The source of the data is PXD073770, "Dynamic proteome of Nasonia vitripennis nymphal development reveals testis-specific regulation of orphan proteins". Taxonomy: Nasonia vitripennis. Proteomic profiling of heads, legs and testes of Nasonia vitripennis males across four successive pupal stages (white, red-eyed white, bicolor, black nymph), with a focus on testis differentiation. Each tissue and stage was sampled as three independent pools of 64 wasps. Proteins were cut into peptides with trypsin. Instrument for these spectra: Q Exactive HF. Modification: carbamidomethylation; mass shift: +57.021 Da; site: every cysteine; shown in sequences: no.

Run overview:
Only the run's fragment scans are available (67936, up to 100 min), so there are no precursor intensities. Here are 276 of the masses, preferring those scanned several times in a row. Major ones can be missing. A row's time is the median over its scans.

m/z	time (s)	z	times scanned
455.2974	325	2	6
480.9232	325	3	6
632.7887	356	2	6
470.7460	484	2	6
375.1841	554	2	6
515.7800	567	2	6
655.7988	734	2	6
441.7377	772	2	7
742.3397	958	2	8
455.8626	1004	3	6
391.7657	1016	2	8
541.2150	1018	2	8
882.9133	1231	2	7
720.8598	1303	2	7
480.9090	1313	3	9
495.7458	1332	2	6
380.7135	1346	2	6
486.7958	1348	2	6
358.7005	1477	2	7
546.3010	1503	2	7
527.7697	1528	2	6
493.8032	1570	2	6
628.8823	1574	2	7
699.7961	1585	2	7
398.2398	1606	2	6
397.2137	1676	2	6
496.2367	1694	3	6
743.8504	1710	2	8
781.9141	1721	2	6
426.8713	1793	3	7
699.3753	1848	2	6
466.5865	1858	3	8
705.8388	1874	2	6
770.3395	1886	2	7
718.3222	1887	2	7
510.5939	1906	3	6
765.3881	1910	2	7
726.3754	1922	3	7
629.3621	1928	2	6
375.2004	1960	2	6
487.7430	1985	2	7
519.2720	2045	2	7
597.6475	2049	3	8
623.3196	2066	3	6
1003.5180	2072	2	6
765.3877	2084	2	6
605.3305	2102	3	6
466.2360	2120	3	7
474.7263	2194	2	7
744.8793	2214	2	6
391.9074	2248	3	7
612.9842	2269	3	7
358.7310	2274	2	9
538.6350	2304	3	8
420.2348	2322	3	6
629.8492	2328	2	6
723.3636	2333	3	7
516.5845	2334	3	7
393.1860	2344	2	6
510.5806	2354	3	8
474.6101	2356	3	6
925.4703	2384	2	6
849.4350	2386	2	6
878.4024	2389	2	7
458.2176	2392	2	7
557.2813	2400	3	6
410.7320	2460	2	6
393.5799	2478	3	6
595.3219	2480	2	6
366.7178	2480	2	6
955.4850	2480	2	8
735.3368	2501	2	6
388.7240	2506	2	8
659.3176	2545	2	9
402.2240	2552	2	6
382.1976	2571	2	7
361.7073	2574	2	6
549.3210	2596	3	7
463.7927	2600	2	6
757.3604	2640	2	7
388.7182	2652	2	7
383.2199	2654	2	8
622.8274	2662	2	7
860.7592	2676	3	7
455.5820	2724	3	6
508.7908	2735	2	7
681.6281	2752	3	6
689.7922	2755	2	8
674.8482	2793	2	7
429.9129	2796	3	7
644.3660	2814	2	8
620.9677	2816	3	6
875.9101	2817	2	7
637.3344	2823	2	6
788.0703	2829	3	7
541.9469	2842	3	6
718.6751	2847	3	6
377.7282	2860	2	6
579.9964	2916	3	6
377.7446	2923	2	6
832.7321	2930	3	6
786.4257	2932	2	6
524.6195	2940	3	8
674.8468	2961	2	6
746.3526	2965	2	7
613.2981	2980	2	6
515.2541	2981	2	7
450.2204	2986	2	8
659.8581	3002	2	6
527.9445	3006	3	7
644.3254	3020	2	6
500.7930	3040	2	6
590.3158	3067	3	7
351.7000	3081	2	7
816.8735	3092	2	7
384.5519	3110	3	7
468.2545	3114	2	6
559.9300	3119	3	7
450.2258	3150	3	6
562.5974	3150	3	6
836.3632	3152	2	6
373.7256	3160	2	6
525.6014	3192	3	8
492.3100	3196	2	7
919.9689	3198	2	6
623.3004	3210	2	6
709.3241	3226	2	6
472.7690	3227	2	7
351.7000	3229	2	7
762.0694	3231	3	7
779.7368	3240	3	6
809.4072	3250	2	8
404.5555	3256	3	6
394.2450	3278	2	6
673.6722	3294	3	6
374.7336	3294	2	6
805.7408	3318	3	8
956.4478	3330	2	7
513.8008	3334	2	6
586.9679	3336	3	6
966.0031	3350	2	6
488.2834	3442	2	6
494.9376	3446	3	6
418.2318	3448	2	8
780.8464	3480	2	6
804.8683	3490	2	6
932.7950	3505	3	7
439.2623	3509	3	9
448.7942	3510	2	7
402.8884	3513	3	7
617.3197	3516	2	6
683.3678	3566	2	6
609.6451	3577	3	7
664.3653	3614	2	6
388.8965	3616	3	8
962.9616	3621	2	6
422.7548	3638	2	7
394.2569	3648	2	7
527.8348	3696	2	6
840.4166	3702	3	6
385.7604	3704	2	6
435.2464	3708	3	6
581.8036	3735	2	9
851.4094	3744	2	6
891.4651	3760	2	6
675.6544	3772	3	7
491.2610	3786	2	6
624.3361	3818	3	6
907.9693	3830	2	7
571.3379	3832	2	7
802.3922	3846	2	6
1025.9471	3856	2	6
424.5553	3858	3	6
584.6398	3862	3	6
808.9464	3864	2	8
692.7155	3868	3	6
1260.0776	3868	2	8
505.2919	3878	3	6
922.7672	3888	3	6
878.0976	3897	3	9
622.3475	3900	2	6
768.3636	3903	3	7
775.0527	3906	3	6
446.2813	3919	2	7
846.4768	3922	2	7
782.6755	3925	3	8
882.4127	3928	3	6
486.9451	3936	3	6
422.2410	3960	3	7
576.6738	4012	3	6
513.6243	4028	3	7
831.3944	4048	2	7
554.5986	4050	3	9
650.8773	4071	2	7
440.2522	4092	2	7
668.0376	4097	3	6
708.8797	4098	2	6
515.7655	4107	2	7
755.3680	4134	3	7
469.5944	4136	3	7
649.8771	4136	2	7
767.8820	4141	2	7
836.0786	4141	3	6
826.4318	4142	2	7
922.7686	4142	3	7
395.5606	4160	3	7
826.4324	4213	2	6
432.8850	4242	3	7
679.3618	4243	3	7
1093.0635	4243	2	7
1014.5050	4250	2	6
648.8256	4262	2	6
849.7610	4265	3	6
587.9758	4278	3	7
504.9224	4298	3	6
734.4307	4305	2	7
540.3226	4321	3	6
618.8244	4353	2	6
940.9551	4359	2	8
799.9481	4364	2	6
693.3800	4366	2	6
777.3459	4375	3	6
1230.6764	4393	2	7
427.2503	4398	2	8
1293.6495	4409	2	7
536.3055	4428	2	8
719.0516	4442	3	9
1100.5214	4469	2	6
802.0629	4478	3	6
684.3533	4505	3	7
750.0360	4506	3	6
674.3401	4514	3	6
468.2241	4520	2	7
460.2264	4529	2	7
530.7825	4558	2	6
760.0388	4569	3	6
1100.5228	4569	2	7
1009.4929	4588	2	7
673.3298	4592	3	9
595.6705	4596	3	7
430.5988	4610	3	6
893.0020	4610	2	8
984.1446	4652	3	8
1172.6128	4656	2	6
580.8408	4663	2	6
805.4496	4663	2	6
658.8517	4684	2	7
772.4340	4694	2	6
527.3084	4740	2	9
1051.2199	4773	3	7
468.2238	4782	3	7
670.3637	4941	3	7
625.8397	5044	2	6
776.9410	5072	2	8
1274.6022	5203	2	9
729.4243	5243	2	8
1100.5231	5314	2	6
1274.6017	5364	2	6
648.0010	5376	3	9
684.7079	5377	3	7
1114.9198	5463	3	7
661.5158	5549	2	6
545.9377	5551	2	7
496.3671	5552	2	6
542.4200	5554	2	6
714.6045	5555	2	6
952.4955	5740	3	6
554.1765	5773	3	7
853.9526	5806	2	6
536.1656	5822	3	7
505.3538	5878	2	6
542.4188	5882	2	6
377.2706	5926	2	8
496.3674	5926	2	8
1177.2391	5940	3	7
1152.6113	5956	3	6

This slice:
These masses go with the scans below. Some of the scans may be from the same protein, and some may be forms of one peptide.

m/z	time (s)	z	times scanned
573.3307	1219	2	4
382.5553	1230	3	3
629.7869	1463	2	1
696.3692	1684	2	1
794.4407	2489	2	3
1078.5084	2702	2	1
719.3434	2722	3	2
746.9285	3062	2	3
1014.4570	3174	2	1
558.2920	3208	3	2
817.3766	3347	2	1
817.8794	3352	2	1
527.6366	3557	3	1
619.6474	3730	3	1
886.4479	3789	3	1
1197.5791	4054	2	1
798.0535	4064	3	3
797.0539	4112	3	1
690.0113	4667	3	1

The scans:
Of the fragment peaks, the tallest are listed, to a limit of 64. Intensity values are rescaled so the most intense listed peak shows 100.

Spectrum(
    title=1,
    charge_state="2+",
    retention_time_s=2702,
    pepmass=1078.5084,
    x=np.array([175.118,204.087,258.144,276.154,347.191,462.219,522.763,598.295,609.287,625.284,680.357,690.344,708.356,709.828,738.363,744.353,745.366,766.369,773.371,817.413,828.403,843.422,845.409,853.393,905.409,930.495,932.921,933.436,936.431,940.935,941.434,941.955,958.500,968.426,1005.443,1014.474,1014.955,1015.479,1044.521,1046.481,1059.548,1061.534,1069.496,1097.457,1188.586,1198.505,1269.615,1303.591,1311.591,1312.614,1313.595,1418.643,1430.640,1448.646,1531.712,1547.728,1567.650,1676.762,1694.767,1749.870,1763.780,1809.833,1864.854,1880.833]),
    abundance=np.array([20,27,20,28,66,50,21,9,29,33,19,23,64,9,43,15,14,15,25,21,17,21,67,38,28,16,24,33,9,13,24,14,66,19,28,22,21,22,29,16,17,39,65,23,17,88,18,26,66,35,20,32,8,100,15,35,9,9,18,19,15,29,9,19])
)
Leading candidate: KYTSEVHLTEDDLYDAEK (0.99)
Marked peaks: 276.15 [y(2)]; 347.19 [y(3)]; 462.22 [y(4)]; 625.28 [y(5)]; 738.36 [y(6)]; 853.39 [y(7)]; 968.43 [y(8)]; 1097.46 [y(9)]; 1198.51 [y(10)]; 1311.59 [y(11)]; 1448.65 [y(12)]; 1547.73 [y(13)]; 1676.76 [y(14)]; 1763.78 [y(15)]; 1864.85 [y(16)]; 932.92 [y(16)++]; 1014.47 [y(17)++]; 609.29 [b(5)]; 708.36 [b(6)]; 845.41 [b(7)]; 958.50 [b(8)]; 1059.55 [b(9)]; 1188.59 [b(10)]; 1303.59 [b(11)]; 1418.64 [b(12)]; 709.83 [b(12)++]; 1531.71 [b(13)]; 766.37 [b(13)++]; 1694.77 [b(14)]; 1809.83 [b(15)]; 905.41 [b(15)++]; 1880.83 [b(16)]; 940.94 [b(16)++]; 1005.44 [b(17)++]; 258.14 [y(2)-H2O]; 1430.64 [y(12)-H2O]; 690.34 [b(6)-H2O]; 828.40 [b(7)-NH3]; 680.36 [a(6)]; 817.41 [a(7)]; 1069.50 [prec-H2O++]; 941.43 [b(16)++ iso1]

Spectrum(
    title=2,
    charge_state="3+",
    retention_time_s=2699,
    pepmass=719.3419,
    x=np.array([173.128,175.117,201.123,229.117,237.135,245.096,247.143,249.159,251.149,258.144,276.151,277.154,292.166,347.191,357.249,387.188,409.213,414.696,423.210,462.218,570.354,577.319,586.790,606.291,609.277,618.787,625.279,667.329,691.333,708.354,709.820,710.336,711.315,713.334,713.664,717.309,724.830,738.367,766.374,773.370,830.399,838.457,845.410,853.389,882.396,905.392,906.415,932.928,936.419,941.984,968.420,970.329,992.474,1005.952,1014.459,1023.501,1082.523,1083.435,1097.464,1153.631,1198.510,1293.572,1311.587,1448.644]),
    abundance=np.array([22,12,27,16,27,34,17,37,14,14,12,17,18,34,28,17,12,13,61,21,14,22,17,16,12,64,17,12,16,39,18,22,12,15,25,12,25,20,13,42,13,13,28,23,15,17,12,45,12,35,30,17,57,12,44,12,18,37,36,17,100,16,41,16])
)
Same neutral mass as scan 1, in a different charge state and at about the same time. The peaks in common include scan 1's y(7), y(8), y(9), y(10), y(11), y(12), y(16)++ and y(17)++.
Leading candidate: KYTSEVHLTEDDLYDAEK (0.99)
Marked peaks: 276.15 [y(2)]; 347.19 [y(3)]; 462.22 [y(4)]; 625.28 [y(5)]; 738.37 [y(6)]; 853.39 [y(7)]; 968.42 [y(8)]; 1097.46 [y(9)]; 1198.51 [y(10)]; 1311.59 [y(11)]; 1448.64 [y(12)]; 724.83 [y(12)++]; 882.40 [y(15)++]; 932.93 [y(16)++]; 1014.46 [y(17)++]; 292.17 [b(2)]; 609.28 [b(5)]; 708.35 [b(6)]; 845.41 [b(7)]; 423.21 [b(7)++]; 709.82 [b(12)++]; 766.37 [b(13)++]; 258.14 [y(2)-H2O]; 1293.57 [y(11)-H2O]; 1005.95 [y(17)-NH3++]; 691.33 [b(6)-NH3]; 414.70 [b(7)-NH3++]; 713.33 [prec-H2O+++]; 713.66 [prec-NH3+++]; 201.12 [int. EV-CO]; 229.12 [int. EV]; 237.14 [int. VH]; 249.16 [int. LY-CO]; 251.15 [int. HL]; 277.15 [int. LY]

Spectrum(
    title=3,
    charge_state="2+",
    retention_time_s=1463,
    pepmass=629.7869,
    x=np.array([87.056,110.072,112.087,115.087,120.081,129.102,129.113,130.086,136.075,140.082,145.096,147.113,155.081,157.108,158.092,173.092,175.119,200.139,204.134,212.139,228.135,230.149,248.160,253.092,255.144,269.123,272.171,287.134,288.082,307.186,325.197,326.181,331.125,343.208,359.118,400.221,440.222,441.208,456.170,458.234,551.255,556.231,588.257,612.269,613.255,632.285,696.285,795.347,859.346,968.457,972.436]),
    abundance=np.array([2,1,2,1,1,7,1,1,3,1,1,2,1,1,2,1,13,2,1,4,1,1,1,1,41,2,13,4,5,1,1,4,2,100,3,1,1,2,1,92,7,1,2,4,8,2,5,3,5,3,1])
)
Leading candidate: ATNLYGM[+15.9949]DETK (0.90)
Marked peaks: 147.11 [y(1)]; 248.16 [y(2)]; 696.29 [y(6)]; 859.35 [y(7)]; 972.44 [y(8)]; 173.09 [b(2)]; 287.13 [b(3)]; 400.22 [b(4)]; 129.10 [y(1)-H2O]; 130.09 [y(1)-NH3]; 230.15 [y(2)-H2O]; 632.29 [y(6)-CH4SO]; 795.35 [y(7)-CH4SO]; 155.08 [b(2)-H2O]; 269.12 [b(3)-H2O]; 145.10 [a(2)]; 87.06 [N immonium]; 136.08 [Y immonium]

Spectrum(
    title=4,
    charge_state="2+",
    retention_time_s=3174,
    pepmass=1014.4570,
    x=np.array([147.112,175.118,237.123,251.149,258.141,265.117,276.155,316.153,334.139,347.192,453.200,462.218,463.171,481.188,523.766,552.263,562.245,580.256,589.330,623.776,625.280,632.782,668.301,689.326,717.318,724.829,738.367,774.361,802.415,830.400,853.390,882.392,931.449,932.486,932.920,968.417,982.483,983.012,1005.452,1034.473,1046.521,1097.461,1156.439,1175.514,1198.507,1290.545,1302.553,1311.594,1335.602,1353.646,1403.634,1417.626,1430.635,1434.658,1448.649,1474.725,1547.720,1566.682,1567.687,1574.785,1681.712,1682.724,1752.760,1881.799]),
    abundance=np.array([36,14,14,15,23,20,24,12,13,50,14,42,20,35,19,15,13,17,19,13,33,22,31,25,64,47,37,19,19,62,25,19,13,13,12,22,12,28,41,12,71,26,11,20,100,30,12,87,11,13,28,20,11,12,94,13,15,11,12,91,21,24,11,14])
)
Compared with scan 1, this peptide measures about 128.10 Da lighter. Shared peaks include that scan's y(7), y(8), y(9), y(10), y(11), y(12), y(13) and y(16)++. Moved by the same mass: scan 1's b(5) to 481.19 (b(4) here), b(6) to 580.26 (b(5) here), b(7) to 717.32 (b(6) here), b(8) to 830.40 (b(7) here), b(9) to 931.45 (b(8) here).
Leading candidate: YTSEVHLTEDDLYDAEK (0.99)
Marked peaks: 147.11 [y(1)]; 276.16 [y(2)]; 347.19 [y(3)]; 462.22 [y(4)]; 625.28 [y(5)]; 738.37 [y(6)]; 853.39 [y(7)]; 968.42 [y(8)]; 1097.46 [y(9)]; 1198.51 [y(10)]; 1311.59 [y(11)]; 1448.65 [y(12)]; 724.83 [y(12)++]; 1547.72 [y(13)]; 774.36 [y(13)++]; 882.39 [y(15)++]; 932.92 [y(16)++]; 265.12 [b(2)]; 481.19 [b(4)]; 580.26 [b(5)]; 717.32 [b(6)]; 830.40 [b(7)]; 931.45 [b(8)]; 1175.51 [b(10)]; 1290.55 [b(11)]; 1403.63 [b(12)]; 1566.68 [b(13)]; 1681.71 [b(14)]; 1752.76 [b(15)]; 1881.80 [b(16)]; 258.14 [y(2)-H2O]; 1430.64 [y(12)-H2O]; 334.14 [b(3)-H2O]; 562.25 [b(5)-H2O]; 237.12 [a(2)]; 453.20 [a(4)]; 552.26 [a(5)]; 689.33 [a(6)]; 1005.45 [prec-H2O++]; 251.15 [int. HL]; 1567.69 [b(13) iso1]; 1682.72 [b(14) iso1]

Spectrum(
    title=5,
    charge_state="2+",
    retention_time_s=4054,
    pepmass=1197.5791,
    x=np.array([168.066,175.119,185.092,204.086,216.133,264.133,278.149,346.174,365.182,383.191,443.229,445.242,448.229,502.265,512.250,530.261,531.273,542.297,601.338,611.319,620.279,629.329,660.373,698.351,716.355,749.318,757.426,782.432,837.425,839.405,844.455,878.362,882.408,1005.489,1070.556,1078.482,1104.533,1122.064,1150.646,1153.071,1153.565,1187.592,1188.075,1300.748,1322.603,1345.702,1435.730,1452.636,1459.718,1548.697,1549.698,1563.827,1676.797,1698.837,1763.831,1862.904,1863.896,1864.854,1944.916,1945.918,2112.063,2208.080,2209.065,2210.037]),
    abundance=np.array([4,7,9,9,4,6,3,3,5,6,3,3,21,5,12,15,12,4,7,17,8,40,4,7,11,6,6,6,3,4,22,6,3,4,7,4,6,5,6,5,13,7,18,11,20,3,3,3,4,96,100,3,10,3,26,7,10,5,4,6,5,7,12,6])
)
Leading candidate: SPPTFVSKPEPFTVEEGDWSR with an M+2 precursor (0.99)
Marked peaks: 175.12 [y(1)]; 448.23 [y(3)]; 620.28 [y(5)]; 749.32 [y(6)]; 878.36 [y(7)]; 1078.48 [y(9)]; 1322.60 [y(11)]; 1548.70 [y(13)]; 1676.80 [y(14)]; 1763.83 [y(15)]; 882.41 [y(15)++]; 1862.90 [y(16)]; 1005.49 [y(17)++]; 2208.08 [y(19)]; 1104.53 [y(19)++]; 1153.07 [y(20)++]; 185.09 [b(2)]; 383.19 [b(4)]; 530.26 [b(5)]; 629.33 [b(6)]; 716.36 [b(7)]; 844.46 [b(8)]; 1070.56 [b(10)]; 1944.92 [b(18)]; 264.13 [b(3)-H2O]; 365.18 [b(4)-H2O]; 512.25 [b(5)-H2O]; 611.32 [b(6)-H2O]; 698.35 [b(7)-H2O]; 502.27 [a(5)]; 601.34 [a(6)]; 1187.59 [prec-H2O++]; 1188.08 [prec-NH3++]; 216.13 [int. SK]; 346.17 [int. PTF]; 443.23 [int. PPTF]; 445.24 [int. PTFV]; 542.30 [int. PPTFV]; 660.37 [int. PTFVSK]; 1153.57 [y(20)++ iso1]; 1549.70 [y(13) iso1]; 1863.90 [y(16) iso1]; 1945.92 [b(18) iso1]; 2209.07 [y(19) iso1]

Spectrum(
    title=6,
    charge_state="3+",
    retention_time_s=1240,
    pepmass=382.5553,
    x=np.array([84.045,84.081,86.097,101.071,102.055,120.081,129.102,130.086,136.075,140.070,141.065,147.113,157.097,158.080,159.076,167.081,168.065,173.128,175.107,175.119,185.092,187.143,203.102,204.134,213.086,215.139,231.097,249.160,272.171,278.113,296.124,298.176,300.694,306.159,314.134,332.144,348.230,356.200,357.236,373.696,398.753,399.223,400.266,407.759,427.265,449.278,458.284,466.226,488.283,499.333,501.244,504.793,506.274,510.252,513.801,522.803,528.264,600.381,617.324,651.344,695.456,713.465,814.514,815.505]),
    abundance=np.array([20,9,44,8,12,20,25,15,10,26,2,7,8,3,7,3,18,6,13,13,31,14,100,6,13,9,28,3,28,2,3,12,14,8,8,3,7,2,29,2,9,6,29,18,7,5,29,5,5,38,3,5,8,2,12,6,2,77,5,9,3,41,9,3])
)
Leading candidate: TETTLTVKPR (0.99)
Marked peaks: 175.12 [y(1)]; 272.17 [y(2)]; 400.27 [y(3)]; 499.33 [y(4)]; 600.38 [y(5)]; 300.69 [y(5)++]; 713.47 [y(6)]; 357.24 [y(6)++]; 814.51 [y(7)]; 407.76 [y(7)++]; 458.28 [y(8)++]; 522.80 [y(9)++]; 231.10 [b(2)]; 332.14 [b(3)]; 695.46 [y(6)-H2O]; 348.23 [y(6)-H2O++]; 398.75 [y(7)-H2O++]; 449.28 [y(8)-H2O++]; 513.80 [y(9)-H2O++]; 213.09 [b(2)-H2O]; 314.13 [b(3)-H2O]; 528.26 [b(5)-H2O]; 203.10 [a(2)]; 187.14 [int. TL-CO]; 215.14 [int. TL]; 84.05 [E-H2O immonium]; 84.08 [K-NH3 immonium]; 86.10 [L/I immonium]; 102.06 [E immonium]

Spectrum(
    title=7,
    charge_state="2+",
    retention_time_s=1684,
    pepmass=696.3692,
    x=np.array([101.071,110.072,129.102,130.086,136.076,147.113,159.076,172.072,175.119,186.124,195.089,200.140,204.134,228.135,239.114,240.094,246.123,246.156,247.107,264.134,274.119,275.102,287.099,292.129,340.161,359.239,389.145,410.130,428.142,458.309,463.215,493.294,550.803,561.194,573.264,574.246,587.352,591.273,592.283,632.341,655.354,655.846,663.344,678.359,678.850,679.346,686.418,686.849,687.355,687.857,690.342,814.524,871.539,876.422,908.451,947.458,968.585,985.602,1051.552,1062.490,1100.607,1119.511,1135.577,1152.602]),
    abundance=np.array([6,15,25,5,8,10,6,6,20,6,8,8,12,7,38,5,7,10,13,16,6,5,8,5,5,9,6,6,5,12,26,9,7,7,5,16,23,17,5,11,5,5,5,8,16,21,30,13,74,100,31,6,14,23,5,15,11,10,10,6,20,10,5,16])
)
Leading candidate: QYDNGKVEVIAR (0.99)
Marked peaks: 175.12 [y(1)]; 246.16 [y(2)]; 359.24 [y(3)]; 458.31 [y(4)]; 587.35 [y(5)]; 686.42 [y(6)]; 814.52 [y(7)]; 871.54 [y(8)]; 493.29 [y(9)++]; 1100.61 [y(10)]; 550.80 [y(10)++]; 632.34 [y(11)++]; 292.13 [b(2)]; 274.12 [b(2)-H2O]; 275.10 [b(2)-NH3]; 389.15 [b(3)-H2O]; 561.19 [b(5)-NH3]; 101.07 [a(1)]; 264.13 [a(2)]; 687.36 [prec-H2O++]; 687.86 [prec-NH3++]; 172.07 [int. NG]; 186.12 [int. GK]; 287.10 [int. DNG]; 136.08 [Y immonium]
Likely interfering peptide: ASNGDAWVQGSDGK (2+), giving 147.11 [y(1)]; 159.08 [b(2)]; 204.13 [y(2)]; 463.22 [y(5)]; 591.27 [y(6)]; 690.34 [y(7)]; 876.42 [y(8)]; 947.46 [y(9)]; 1062.49 [y(10)]; 1119.51 [y(11)]

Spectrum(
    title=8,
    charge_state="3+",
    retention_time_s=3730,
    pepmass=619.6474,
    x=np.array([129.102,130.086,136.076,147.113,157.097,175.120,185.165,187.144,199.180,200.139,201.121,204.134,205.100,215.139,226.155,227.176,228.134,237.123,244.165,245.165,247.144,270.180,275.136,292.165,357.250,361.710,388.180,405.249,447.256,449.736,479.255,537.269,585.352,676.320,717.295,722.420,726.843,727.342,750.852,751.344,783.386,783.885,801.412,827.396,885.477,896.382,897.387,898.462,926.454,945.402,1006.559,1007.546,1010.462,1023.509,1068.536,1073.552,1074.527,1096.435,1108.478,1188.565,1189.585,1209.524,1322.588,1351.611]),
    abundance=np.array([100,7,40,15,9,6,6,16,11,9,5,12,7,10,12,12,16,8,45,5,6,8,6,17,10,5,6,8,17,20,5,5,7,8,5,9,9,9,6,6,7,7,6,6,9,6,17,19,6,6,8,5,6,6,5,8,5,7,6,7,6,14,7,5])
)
Leading candidate: YKLTYDGMYHLDIPK (0.99)
Marked peaks: 147.11 [y(1)]; 244.17 [y(2)]; 357.25 [y(3)]; 585.35 [y(5)]; 722.42 [y(6)]; 361.71 [y(6)++]; 885.48 [y(7)]; 1073.55 [y(9)]; 537.27 [y(9)++]; 1188.57 [y(10)]; 676.32 [y(11)++]; 726.84 [y(12)++]; 783.39 [y(13)++]; 292.17 [b(2)]; 405.25 [b(3)]; 750.85 [b(12)++]; 129.10 [y(1)-H2O]; 130.09 [y(1)-NH3]; 226.16 [y(2)-H2O]; 275.14 [b(2)-NH3]; 136.08 [Y immonium]; 727.34 [y(12)++ iso1]; 783.89 [y(13)++ iso1]

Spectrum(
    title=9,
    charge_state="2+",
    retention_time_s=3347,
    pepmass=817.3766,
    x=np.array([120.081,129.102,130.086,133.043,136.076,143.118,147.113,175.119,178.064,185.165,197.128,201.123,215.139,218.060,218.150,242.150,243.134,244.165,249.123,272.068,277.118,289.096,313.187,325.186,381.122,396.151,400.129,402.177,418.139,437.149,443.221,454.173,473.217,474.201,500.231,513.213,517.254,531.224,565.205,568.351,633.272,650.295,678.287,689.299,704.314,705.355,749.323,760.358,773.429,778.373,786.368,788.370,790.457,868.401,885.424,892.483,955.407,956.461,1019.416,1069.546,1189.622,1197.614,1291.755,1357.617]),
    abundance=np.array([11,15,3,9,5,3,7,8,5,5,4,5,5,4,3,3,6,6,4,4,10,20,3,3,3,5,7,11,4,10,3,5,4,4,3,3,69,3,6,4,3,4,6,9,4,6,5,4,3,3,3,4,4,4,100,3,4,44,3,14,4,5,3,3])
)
Leading candidate: FECQLAPVGDPNMR (0.99)
Marked peaks: 175.12 [y(1)]; 517.25 [y(4)]; 689.30 [y(6)]; 788.37 [y(7)]; 885.42 [y(8)]; 956.46 [y(9)]; 1069.55 [y(10)]; 277.12 [b(2)]; 437.15 [b(3)]; 565.21 [b(4)]; 678.29 [b(5)]; 749.32 [b(6)]; 500.23 [y(4)-NH3]; 868.40 [y(8)-NH3]; 249.12 [a(2)]; 650.30 [a(5)]; 197.13 [int. PV]; 242.15 [int. QL]; 289.10 [int. CQ]; 313.19 [int. QLA]; 325.19 [int. APVG]; 400.13 [int. ECQ-H2O]; 402.18 [int. CQL]; 418.14 [int. ECQ]; 473.22 [int. CQLA]; 531.22 [int. ECQL]; 120.08 [F immonium]; 133.04 [C(cam) immonium]

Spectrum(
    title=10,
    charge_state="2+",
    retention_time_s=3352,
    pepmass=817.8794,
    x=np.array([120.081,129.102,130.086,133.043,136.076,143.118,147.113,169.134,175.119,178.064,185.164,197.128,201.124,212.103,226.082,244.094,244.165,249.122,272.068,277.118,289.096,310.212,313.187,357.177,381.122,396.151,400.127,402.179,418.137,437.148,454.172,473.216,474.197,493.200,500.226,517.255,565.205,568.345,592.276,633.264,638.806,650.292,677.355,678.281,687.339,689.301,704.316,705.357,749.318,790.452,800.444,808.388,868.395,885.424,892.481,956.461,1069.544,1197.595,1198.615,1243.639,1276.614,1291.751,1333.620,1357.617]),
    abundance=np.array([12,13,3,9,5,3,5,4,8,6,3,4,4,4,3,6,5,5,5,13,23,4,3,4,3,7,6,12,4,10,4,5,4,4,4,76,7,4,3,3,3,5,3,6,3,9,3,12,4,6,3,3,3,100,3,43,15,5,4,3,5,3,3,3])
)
Leading candidate: FECQLAPVGDPNMR with an M+1 precursor (0.99)
Marked peaks: 175.12 [y(1)]; 517.26 [y(4)]; 689.30 [y(6)]; 885.42 [y(8)]; 956.46 [y(9)]; 1069.54 [y(10)]; 1197.60 [y(11)]; 1357.62 [y(12)]; 277.12 [b(2)]; 437.15 [b(3)]; 565.21 [b(4)]; 500.23 [y(4)-NH3]; 868.40 [y(8)-NH3]; 249.12 [a(2)]; 169.13 [int. PV-CO]; 197.13 [int. PV]; 212.10 [int. PN]; 289.10 [int. CQ]; 313.19 [int. QLA]; 400.13 [int. ECQ-H2O]; 402.18 [int. CQL]; 418.14 [int. ECQ]; 473.22 [int. CQLA]; 120.08 [F immonium]; 133.04 [C(cam) immonium]

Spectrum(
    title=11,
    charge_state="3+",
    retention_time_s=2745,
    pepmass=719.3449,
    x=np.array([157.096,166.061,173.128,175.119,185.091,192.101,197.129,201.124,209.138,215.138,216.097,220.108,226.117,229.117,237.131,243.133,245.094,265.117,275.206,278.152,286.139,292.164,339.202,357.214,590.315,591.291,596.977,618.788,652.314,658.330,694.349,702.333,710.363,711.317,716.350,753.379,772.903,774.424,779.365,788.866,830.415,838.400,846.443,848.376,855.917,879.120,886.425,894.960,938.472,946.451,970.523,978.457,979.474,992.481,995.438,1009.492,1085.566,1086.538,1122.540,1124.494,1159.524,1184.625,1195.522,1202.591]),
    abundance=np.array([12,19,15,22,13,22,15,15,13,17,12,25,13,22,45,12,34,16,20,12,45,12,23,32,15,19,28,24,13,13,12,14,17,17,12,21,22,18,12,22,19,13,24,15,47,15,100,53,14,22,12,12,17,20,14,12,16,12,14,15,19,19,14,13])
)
Leading candidate: YTSEVHLTEDDLYDAEKK (0.40)
Marked peaks: 275.21 [y(2)]; 590.32 [y(5)]; 753.38 [y(6)]; 788.87 [y(13)++]; 838.40 [y(14)++]; 946.45 [y(16)++]; 265.12 [b(2)]; 830.42 [b(7)]; 702.33 [b(12)++]

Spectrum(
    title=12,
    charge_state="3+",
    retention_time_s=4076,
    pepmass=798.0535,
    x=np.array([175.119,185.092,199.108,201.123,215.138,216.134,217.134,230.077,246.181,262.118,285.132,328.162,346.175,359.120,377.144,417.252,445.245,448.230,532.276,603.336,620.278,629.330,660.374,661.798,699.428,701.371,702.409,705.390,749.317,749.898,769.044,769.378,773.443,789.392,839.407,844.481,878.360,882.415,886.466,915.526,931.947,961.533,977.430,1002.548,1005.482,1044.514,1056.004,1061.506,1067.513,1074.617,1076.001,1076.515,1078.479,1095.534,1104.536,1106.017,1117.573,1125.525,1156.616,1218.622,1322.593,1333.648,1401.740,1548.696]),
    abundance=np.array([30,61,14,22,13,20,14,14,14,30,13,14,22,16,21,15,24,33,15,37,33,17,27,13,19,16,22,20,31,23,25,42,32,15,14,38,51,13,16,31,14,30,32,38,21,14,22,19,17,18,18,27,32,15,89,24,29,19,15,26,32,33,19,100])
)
Leading candidate: SPPTFVSKPEPFTVEEGDWSR (0.99)
Marked peaks: 175.12 [y(1)]; 448.23 [y(3)]; 620.28 [y(5)]; 749.32 [y(6)]; 878.36 [y(7)]; 977.43 [y(8)]; 1078.48 [y(9)]; 1322.59 [y(11)]; 661.80 [y(11)++]; 1548.70 [y(13)]; 882.42 [y(15)++]; 931.95 [y(16)++]; 1005.48 [y(17)++]; 1056.00 [y(18)++]; 1104.54 [y(19)++]; 769.04 [y(20)+++]; 185.09 [b(2)]; 629.33 [b(6)]; 1095.53 [y(19)-H2O++]; 328.16 [int. PTF-H2O]; 346.18 [int. PTF]; 445.25 [int. PTFV]; 532.28 [int. PTFVS]; 660.37 [int. PTFVSK]; 769.38 [y(20)+++ iso1]

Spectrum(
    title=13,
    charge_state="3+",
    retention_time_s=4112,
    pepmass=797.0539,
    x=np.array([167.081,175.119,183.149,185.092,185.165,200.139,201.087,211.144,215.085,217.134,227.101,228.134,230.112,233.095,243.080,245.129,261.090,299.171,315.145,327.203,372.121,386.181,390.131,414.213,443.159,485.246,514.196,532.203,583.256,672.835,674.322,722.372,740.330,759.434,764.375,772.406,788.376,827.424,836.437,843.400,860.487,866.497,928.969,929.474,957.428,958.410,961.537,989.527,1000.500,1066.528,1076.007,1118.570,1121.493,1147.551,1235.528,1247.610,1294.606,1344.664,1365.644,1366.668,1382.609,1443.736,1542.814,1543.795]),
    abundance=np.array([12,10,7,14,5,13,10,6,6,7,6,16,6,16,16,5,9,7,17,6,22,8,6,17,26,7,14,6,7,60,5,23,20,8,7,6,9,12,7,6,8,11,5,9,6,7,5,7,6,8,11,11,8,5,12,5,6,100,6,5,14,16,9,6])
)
Leading candidate: EMEAAWQVVPEEETEVEKVR with an M+1 precursor (0.95); EMEAAWQ[+0.9840]VVPEEETEVEKVR (0.05)
Either deamidation, or the instrument picked a heavier isotope.
Marked peaks (top candidate): 175.12 [y(1)]; 759.43 [y(6)]; 860.49 [y(7)]; 989.53 [y(8)]; 1118.57 [y(9)]; 1247.61 [y(10)]; 1344.66 [y(11)]; 672.84 [y(11)++]; 1443.74 [y(12)]; 722.37 [y(12)++]; 1542.81 [y(13)]; 928.97 [y(15)++]; 261.09 [b(2)]; 390.13 [b(3)]; 532.20 [b(5)]; 827.42 [y(14)-NH3++]; 243.08 [b(2)-H2O]; 372.12 [b(3)-H2O]; 443.16 [b(4)-H2O]; 514.20 [b(5)-H2O]; 1382.61 [b(12)-NH3]; 233.10 [a(2)]; 200.14 [int. QV-CO]; 201.09 [int. EA]; 227.10 [int. PE]; 228.13 [int. QV]; 315.15 [int. WQ]; 327.20 [int. QVV]; 386.18 [int. AWQ]; 414.21 [int. WQV]; 929.47 [y(15)++ iso1]

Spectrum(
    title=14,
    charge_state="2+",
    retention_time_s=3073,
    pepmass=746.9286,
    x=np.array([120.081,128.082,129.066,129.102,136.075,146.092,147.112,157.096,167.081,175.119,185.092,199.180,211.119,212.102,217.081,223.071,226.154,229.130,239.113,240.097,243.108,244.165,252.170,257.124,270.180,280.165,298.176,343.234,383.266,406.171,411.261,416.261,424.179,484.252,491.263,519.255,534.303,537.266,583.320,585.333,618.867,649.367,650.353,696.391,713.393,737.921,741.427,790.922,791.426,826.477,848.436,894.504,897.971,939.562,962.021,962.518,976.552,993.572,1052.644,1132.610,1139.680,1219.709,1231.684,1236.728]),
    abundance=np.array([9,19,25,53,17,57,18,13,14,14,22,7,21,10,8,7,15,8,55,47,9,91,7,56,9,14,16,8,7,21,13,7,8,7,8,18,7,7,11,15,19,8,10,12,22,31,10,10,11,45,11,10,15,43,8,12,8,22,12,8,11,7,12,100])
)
Leading candidate: QQPSIILQNQVPK (0.99)
Marked peaks: 147.11 [y(1)]; 244.17 [y(2)]; 343.23 [y(3)]; 585.33 [y(5)]; 713.39 [y(6)]; 826.48 [y(7)]; 939.56 [y(8)]; 1052.64 [y(9)]; 1139.68 [y(10)]; 1236.73 [y(11)]; 618.87 [y(11)++]; 257.12 [b(2)]; 129.10 [y(1)-H2O]; 226.15 [y(2)-H2O]; 1219.71 [y(11)-NH3]; 239.11 [b(2)-H2O]; 240.10 [b(2)-NH3]; 424.18 [b(4)-NH3]; 537.27 [b(5)-NH3]; 649.37 [b(6)-H2O]; 650.35 [b(6)-NH3]; 1132.61 [b(10)-H2O]; 1231.68 [b(11)-H2O]; 229.13 [a(2)]; 737.92 [prec-H2O++]; 157.10 [int. PS-CO]; 167.08 [int. PS-H2O]; 185.09 [int. PS]; 243.11 [int. QN]; 280.17 [int. PSI-H2O]; 298.18 [int. PSI]; 411.26 [int. PSII]; 484.25 [int. LQNQ]

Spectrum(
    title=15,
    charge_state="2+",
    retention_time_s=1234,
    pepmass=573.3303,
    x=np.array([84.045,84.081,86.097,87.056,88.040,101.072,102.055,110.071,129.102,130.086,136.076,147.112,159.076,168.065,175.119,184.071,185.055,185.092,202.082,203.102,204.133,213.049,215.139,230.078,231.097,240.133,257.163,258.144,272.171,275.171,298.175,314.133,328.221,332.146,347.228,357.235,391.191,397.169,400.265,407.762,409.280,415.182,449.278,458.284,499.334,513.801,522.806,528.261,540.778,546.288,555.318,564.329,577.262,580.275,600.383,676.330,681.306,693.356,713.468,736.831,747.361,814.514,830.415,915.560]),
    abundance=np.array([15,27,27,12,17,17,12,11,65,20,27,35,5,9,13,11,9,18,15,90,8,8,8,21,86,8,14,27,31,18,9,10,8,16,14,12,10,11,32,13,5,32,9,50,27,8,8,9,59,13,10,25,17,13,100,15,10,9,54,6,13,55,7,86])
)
The same neutral mass as scan 6, in a different charge state and at about the same time. The peaks in common include scan 6's y(4), y(5), y(6), y(6)++, y(7), y(7)++, y(8)++ and y(9)++.
Leading candidate: TETTLTVKPR (0.99)
Marked peaks: 175.12 [y(1)]; 272.17 [y(2)]; 400.27 [y(3)]; 499.33 [y(4)]; 600.38 [y(5)]; 713.47 [y(6)]; 357.24 [y(6)++]; 814.51 [y(7)]; 407.76 [y(7)++]; 915.56 [y(8)]; 458.28 [y(8)++]; 522.81 [y(9)++]; 231.10 [b(2)]; 332.15 [b(3)]; 449.28 [y(8)-H2O++]; 513.80 [y(9)-H2O++]; 314.13 [b(3)-H2O]; 415.18 [b(4)-H2O]; 528.26 [b(5)-H2O]; 203.10 [a(2)]; 564.33 [prec-H2O++]; 215.14 [int. TL]; 84.05 [E-H2O immonium]; 84.08 [K-NH3 immonium]; 86.10 [L/I immonium]; 102.06 [E immonium]

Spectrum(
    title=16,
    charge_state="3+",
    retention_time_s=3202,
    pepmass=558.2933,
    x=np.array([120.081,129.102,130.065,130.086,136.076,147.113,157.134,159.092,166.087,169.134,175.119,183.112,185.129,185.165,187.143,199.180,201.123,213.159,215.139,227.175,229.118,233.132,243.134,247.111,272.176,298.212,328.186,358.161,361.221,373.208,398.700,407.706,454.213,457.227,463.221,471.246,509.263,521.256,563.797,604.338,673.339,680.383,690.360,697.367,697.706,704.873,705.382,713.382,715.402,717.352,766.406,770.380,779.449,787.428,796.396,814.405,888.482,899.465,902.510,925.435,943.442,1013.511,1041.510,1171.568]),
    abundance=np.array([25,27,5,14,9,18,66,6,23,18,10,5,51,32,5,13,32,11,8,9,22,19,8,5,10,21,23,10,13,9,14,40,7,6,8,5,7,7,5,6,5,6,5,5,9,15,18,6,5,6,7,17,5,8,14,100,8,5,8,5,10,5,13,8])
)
Leading candidate: VM[+15.9949]WLINGHTVVSGSR with an M+1 precursor (0.85)
Marked peaks: 175.12 [y(1)]; 604.34 [y(6)]; 705.38 [y(7)]; 899.47 [y(9)]; 1013.51 [y(10)]; 563.80 [y(11)++]; 713.38 [y(13)++]; 247.11 [b(2)]; 704.87 [y(13)-NH3++]; 183.11 [b(2)-CH4SO]; 159.09 [W immonium]

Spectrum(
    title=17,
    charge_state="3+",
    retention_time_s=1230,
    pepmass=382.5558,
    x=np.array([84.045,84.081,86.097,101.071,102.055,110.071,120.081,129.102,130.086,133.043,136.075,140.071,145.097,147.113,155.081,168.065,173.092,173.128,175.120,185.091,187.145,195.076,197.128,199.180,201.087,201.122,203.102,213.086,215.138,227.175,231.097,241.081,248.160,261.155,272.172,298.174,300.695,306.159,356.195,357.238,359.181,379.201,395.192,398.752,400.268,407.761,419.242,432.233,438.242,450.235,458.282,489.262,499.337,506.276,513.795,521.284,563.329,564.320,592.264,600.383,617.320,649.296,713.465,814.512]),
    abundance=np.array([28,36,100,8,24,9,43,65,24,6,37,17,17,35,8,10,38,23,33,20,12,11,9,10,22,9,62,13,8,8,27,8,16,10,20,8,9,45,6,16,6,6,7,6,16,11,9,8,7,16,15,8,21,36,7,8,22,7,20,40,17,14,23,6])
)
The same neutral mass as scan 15, in a different charge state and at about the same time. Shared peaks include scan 15's y(3), y(4), y(5), y(6), y(6)++, y(7), y(7)++ and y(8)++.
Leading candidate: TETTLTVKPR (0.99)
Marked peaks: 175.12 [y(1)]; 272.17 [y(2)]; 400.27 [y(3)]; 499.34 [y(4)]; 600.38 [y(5)]; 300.70 [y(5)++]; 713.47 [y(6)]; 357.24 [y(6)++]; 814.51 [y(7)]; 407.76 [y(7)++]; 458.28 [y(8)++]; 231.10 [b(2)]; 398.75 [y(7)-H2O++]; 513.80 [y(9)-H2O++]; 213.09 [b(2)-H2O]; 203.10 [a(2)]; 84.05 [E-H2O immonium]; 84.08 [K-NH3 immonium]; 86.10 [L/I immonium]; 102.06 [E immonium]

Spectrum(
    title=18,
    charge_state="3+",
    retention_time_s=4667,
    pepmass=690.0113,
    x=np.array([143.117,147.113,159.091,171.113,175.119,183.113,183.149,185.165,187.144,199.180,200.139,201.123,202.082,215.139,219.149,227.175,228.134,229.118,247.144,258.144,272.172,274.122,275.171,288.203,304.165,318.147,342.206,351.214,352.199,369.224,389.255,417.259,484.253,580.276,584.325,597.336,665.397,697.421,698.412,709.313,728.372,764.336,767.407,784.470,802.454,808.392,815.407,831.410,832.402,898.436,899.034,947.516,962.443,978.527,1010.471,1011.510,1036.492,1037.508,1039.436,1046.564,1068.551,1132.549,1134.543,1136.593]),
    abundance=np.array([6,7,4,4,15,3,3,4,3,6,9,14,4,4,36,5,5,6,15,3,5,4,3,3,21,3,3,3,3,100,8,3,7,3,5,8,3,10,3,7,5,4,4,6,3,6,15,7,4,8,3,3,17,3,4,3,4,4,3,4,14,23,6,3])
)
Leading candidate: FVTQITDQVDLVEMNSTK (0.90)
Marked peaks: 147.11 [y(1)]; 580.28 [y(5)]; 709.31 [y(6)]; 808.39 [y(7)]; 1036.49 [y(9)]; 247.14 [b(2)]; 219.15 [a(2)]
Likely interfering peptide: FVGLM[+15.9949]SMIDPPR (2+), giving 175.12 [y(1)]; 272.17 [y(2)]; 304.17 [b(3)]; 369.22 [y(3)]; 484.25 [y(4)]; 597.34 [y(5)]; 728.37 [y(6)]; 815.41 [y(7)]; 962.44 [y(8)]; 1010.47 [b(9)]; 1132.55 [y(10)]

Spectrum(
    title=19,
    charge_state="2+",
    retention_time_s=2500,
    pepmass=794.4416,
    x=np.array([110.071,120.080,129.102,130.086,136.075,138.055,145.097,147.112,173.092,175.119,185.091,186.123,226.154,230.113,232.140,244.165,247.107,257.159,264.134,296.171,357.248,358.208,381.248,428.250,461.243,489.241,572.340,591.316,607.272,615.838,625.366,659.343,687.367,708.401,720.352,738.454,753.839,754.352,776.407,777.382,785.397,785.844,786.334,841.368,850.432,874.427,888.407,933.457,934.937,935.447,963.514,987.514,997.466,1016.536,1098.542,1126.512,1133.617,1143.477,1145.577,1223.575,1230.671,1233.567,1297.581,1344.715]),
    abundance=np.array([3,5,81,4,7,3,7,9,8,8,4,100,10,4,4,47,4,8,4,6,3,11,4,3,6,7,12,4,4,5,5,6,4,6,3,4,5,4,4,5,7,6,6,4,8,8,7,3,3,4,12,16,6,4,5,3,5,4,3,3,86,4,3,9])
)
Leading candidate: TAGKPGIIYDSQLPK (0.99)
Marked peaks: 147.11 [y(1)]; 244.17 [y(2)]; 357.25 [y(3)]; 572.34 [y(5)]; 687.37 [y(6)]; 850.43 [y(7)]; 963.51 [y(8)]; 1133.62 [y(10)]; 1230.67 [y(11)]; 615.84 [y(11)++]; 708.40 [y(13)++]; 173.09 [b(2)]; 230.11 [b(3)]; 358.21 [b(4)]; 625.37 [b(7)]; 738.45 [b(8)]; 1016.54 [b(10)]; 1344.72 [b(13)]; 129.10 [y(1)-H2O]; 130.09 [y(1)-NH3]; 226.15 [y(2)-H2O]; 145.10 [a(2)]; 257.16 [int. AGK]; 381.25 [int. PGII]; 659.34 [int. PGIIYD]; 136.08 [Y immonium]

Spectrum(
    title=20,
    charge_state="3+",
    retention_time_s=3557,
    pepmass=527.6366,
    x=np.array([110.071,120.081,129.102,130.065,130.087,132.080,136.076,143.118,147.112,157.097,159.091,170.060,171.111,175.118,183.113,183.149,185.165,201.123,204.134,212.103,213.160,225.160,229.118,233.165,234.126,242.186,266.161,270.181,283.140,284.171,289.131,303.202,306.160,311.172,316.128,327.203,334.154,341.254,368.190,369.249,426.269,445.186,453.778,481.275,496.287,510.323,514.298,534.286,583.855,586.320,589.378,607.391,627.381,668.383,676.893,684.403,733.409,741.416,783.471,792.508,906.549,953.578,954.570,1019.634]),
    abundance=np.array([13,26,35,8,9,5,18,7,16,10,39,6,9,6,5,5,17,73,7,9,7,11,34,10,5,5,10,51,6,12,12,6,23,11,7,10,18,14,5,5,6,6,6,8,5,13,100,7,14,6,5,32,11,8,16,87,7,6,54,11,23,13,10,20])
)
Leading candidate: VEWFLNGKPLLHK (0.99)
Marked peaks: 147.11 [y(1)]; 284.17 [y(2)]; 607.39 [y(5)]; 792.51 [y(7)]; 906.55 [y(8)]; 453.78 [y(8)++]; 1019.63 [y(9)]; 510.32 [y(9)++]; 583.86 [y(10)++]; 676.89 [y(11)++]; 741.42 [y(12)++]; 229.12 [b(2)]; 129.10 [y(1)-H2O]; 130.09 [y(1)-NH3]; 266.16 [y(2)-H2O]; 668.38 [y(11)-NH3++]; 201.12 [a(2)]; 110.07 [H immonium]; 120.08 [F immonium]; 159.09 [W immonium]
Likely interfering peptide: VGIVGIPNVGK (2+), giving 157.10 [b(2)]; 204.13 [y(2)]; 270.18 [b(3)]; 303.20 [y(3)]; 369.25 [b(4)]; 426.27 [b(5)]; 514.30 [y(5)]; 627.38 [y(6)]; 684.40 [y(7)]; 783.47 [y(8)]; 953.58 [y(10)]

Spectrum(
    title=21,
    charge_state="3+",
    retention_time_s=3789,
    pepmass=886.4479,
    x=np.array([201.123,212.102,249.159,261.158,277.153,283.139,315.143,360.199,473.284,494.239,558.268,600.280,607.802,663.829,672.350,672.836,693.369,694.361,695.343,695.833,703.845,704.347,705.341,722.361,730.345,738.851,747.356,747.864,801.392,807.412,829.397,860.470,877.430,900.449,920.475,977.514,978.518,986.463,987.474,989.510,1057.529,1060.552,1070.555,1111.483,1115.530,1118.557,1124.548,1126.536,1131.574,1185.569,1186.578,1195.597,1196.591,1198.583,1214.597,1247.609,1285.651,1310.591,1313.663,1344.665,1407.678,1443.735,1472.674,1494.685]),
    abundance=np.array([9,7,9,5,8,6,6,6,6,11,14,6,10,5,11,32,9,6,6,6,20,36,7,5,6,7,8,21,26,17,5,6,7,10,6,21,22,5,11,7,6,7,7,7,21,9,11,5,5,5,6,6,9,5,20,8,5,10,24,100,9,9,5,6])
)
Leading candidate: IREMEAAWQVVPEEETEVEKVR (0.90)
Marked peaks: 860.47 [y(7)]; 989.51 [y(8)]; 1118.56 [y(9)]; 1247.61 [y(10)]; 1344.67 [y(11)]; 672.84 [y(11)++]; 1443.74 [y(12)]; 722.36 [y(12)++]; 730.35 [b(6)]; 801.39 [b(7)]; 987.47 [b(8)]; 494.24 [b(8)++]; 1115.53 [b(9)]; 558.27 [b(9)++]; 1214.60 [b(10)]; 607.80 [b(10)++]; 1313.66 [b(11)]; 663.83 [y(11)-H2O++]; 1185.57 [y(20)-H2O++]; 1196.59 [b(10)-H2O]; 315.14 [int. WQ]

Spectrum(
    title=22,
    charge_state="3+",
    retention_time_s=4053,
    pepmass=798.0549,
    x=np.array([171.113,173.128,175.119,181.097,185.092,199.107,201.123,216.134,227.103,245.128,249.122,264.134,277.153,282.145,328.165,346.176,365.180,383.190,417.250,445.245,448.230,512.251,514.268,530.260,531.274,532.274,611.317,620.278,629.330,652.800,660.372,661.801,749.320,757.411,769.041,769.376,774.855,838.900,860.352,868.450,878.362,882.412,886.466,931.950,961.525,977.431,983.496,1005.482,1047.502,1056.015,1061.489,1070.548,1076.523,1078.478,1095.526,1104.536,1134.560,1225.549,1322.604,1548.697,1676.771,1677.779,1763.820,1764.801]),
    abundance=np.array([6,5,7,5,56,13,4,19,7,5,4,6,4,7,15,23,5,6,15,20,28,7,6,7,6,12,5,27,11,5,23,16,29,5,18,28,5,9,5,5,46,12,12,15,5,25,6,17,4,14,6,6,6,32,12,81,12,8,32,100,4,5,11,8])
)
The same precursor as scan 12 and at about the same time. Shared peaks include that scan's y(11)++, y(13), y(15)++, y(16)++, y(17)++, y(18)++, y(19)++ and y(20)+++.
Leading candidate: SPPTFVSKPEPFTVEEGDWSR (0.99)
Marked peaks: 175.12 [y(1)]; 448.23 [y(3)]; 620.28 [y(5)]; 749.32 [y(6)]; 878.36 [y(7)]; 977.43 [y(8)]; 1078.48 [y(9)]; 1225.55 [y(10)]; 1322.60 [y(11)]; 661.80 [y(11)++]; 1548.70 [y(13)]; 774.86 [y(13)++]; 838.90 [y(14)++]; 1763.82 [y(15)]; 882.41 [y(15)++]; 931.95 [y(16)++]; 1005.48 [y(17)++]; 1056.02 [y(18)++]; 1104.54 [y(19)++]; 769.04 [y(20)+++]; 185.09 [b(2)]; 282.15 [b(3)]; 383.19 [b(4)]; 530.26 [b(5)]; 629.33 [b(6)]; 1070.55 [b(10)]; 860.35 [y(7)-H2O]; 652.80 [y(11)-H2O++]; 1047.50 [y(18)-NH3++]; 1095.53 [y(19)-H2O++]; 264.13 [b(3)-H2O]; 365.18 [b(4)-H2O]; 512.25 [b(5)-H2O]; 611.32 [b(6)-H2O]; 171.11 [int. PT-CO]; 173.13 [int. TV-CO]; 181.10 [int. PT-H2O]; 199.11 [int. PT]; 201.12 [int. TV]; 216.13 [int. SK]; 227.10 [int. PE]; 245.13 [int. PF]; 249.12 [int. TF]; 328.17 [int. PTF-H2O]; 346.18 [int. PTF]; 445.25 [int. PTFV]; 532.27 [int. PTFVS]; 660.37 [int. PTFVSK]; 769.38 [y(20)+++ iso1]

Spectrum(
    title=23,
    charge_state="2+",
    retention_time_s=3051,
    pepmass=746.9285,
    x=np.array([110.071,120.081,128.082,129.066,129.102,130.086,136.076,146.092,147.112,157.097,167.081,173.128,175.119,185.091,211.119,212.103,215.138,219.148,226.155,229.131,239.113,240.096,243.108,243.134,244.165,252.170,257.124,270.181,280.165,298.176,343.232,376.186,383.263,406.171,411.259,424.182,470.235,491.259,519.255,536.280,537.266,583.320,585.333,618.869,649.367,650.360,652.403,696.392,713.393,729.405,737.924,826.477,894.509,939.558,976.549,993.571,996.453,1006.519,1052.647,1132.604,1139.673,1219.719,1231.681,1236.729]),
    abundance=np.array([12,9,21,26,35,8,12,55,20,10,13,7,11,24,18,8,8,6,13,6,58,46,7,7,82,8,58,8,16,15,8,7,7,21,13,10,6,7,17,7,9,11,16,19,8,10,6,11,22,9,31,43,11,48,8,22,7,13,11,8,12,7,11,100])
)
The same precursor as scan 14 and at about the same time. Shared peaks include scan 14's y(5), y(6), y(7), y(8), y(9), y(10), y(11) and y(11)++.
Leading candidate: QQPSIILQNQVPK (0.99)
Marked peaks: 147.11 [y(1)]; 244.17 [y(2)]; 343.23 [y(3)]; 585.33 [y(5)]; 713.39 [y(6)]; 826.48 [y(7)]; 939.56 [y(8)]; 1052.65 [y(9)]; 1139.67 [y(10)]; 1236.73 [y(11)]; 618.87 [y(11)++]; 257.12 [b(2)]; 129.10 [y(1)-H2O]; 130.09 [y(1)-NH3]; 226.16 [y(2)-H2O]; 239.11 [b(2)-H2O]; 240.10 [b(2)-NH3]; 424.18 [b(4)-NH3]; 536.28 [b(5)-H2O]; 537.27 [b(5)-NH3]; 649.37 [b(6)-H2O]; 1132.60 [b(10)-H2O]; 1231.68 [b(11)-H2O]; 229.13 [a(2)]; 737.92 [prec-H2O++]; 157.10 [int. PS-CO]; 167.08 [int. PS-H2O]; 185.09 [int. PS]; 243.11 [int. QN]; 280.17 [int. PSI-H2O]; 298.18 [int. PSI]; 411.26 [int. PSII]; 470.24 [int. QNQV]; 652.40 [int. PSIILQ]

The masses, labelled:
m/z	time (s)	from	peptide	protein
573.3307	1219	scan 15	TETTLTVKPR	Titin (A0A7M7QQV0)
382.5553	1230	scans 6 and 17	TETTLTVKPR	Titin (A0A7M7QQV0)
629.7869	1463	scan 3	ATNLYGM[+15.9949]DETK	Titin (A0A7M7QQV0)
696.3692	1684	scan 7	QYDNGKVEVIAR	Titin (A0A7M7QQV0)
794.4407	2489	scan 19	TAGKPGIIYDSQLPK	Titin (A0A7M7QQV0)
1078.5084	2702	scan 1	KYTSEVHLTEDDLYDAEK	Titin (A0A7M7QQV0)
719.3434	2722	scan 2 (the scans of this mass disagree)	KYTSEVHLTEDDLYDAEK	Titin (A0A7M7QQV0)
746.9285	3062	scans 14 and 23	QQPSIILQNQVPK	Titin (A0A7M7QQV0)
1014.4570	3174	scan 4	YTSEVHLTEDDLYDAEK	Titin (A0A7M7QQV0)
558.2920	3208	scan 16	VM[+15.9949]WLINGHTVVSGSR with an M+1 precursor	Titin (A0A7M7QQV0)
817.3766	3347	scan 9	FECQLAPVGDPNMR	Titin (A0A7M7QQV0)
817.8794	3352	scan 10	FECQLAPVGDPNMR with an M+1 precursor	Titin (A0A7M7QQV0)
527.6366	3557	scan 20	VEWFLNGKPLLHK	Titin (A0A7M7QQV0)
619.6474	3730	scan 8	YKLTYDGMYHLDIPK	Titin (A0A7M7QQV0)
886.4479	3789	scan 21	IREMEAAWQVVPEEETEVEKVR	Titin (A0A7M7QQV0)
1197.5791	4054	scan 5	SPPTFVSKPEPFTVEEGDWSR with an M+2 precursor	Titin (A0A7M7QQV0)
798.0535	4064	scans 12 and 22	SPPTFVSKPEPFTVEEGDWSR	Titin (A0A7M7QQV0)
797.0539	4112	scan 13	EMEAAWQVVPEEETEVEKVR with an M+1 precursor	Titin (A0A7M7QQV0)
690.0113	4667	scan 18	FVTQITDQVDLVEMNSTK	Titin (A0A7M7QQV0)

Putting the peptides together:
- Scans 1, 2, 3, 4, 5, 6, 7, 8, 9, 10, 12, 13, 14, 15, 16, 17, 18, 19, 20, 21, 22 and 23: 15 peptides of Titin (A0A7M7QQV0). These scans cover residues 3894-3906, 3923-3940, 3946-3990, 4021-4031, 4036-4050, 4058-4100, 4113-4142, 4145-4156 and 4164-4173 of its 20151 residues. Scan 11 may belong here too.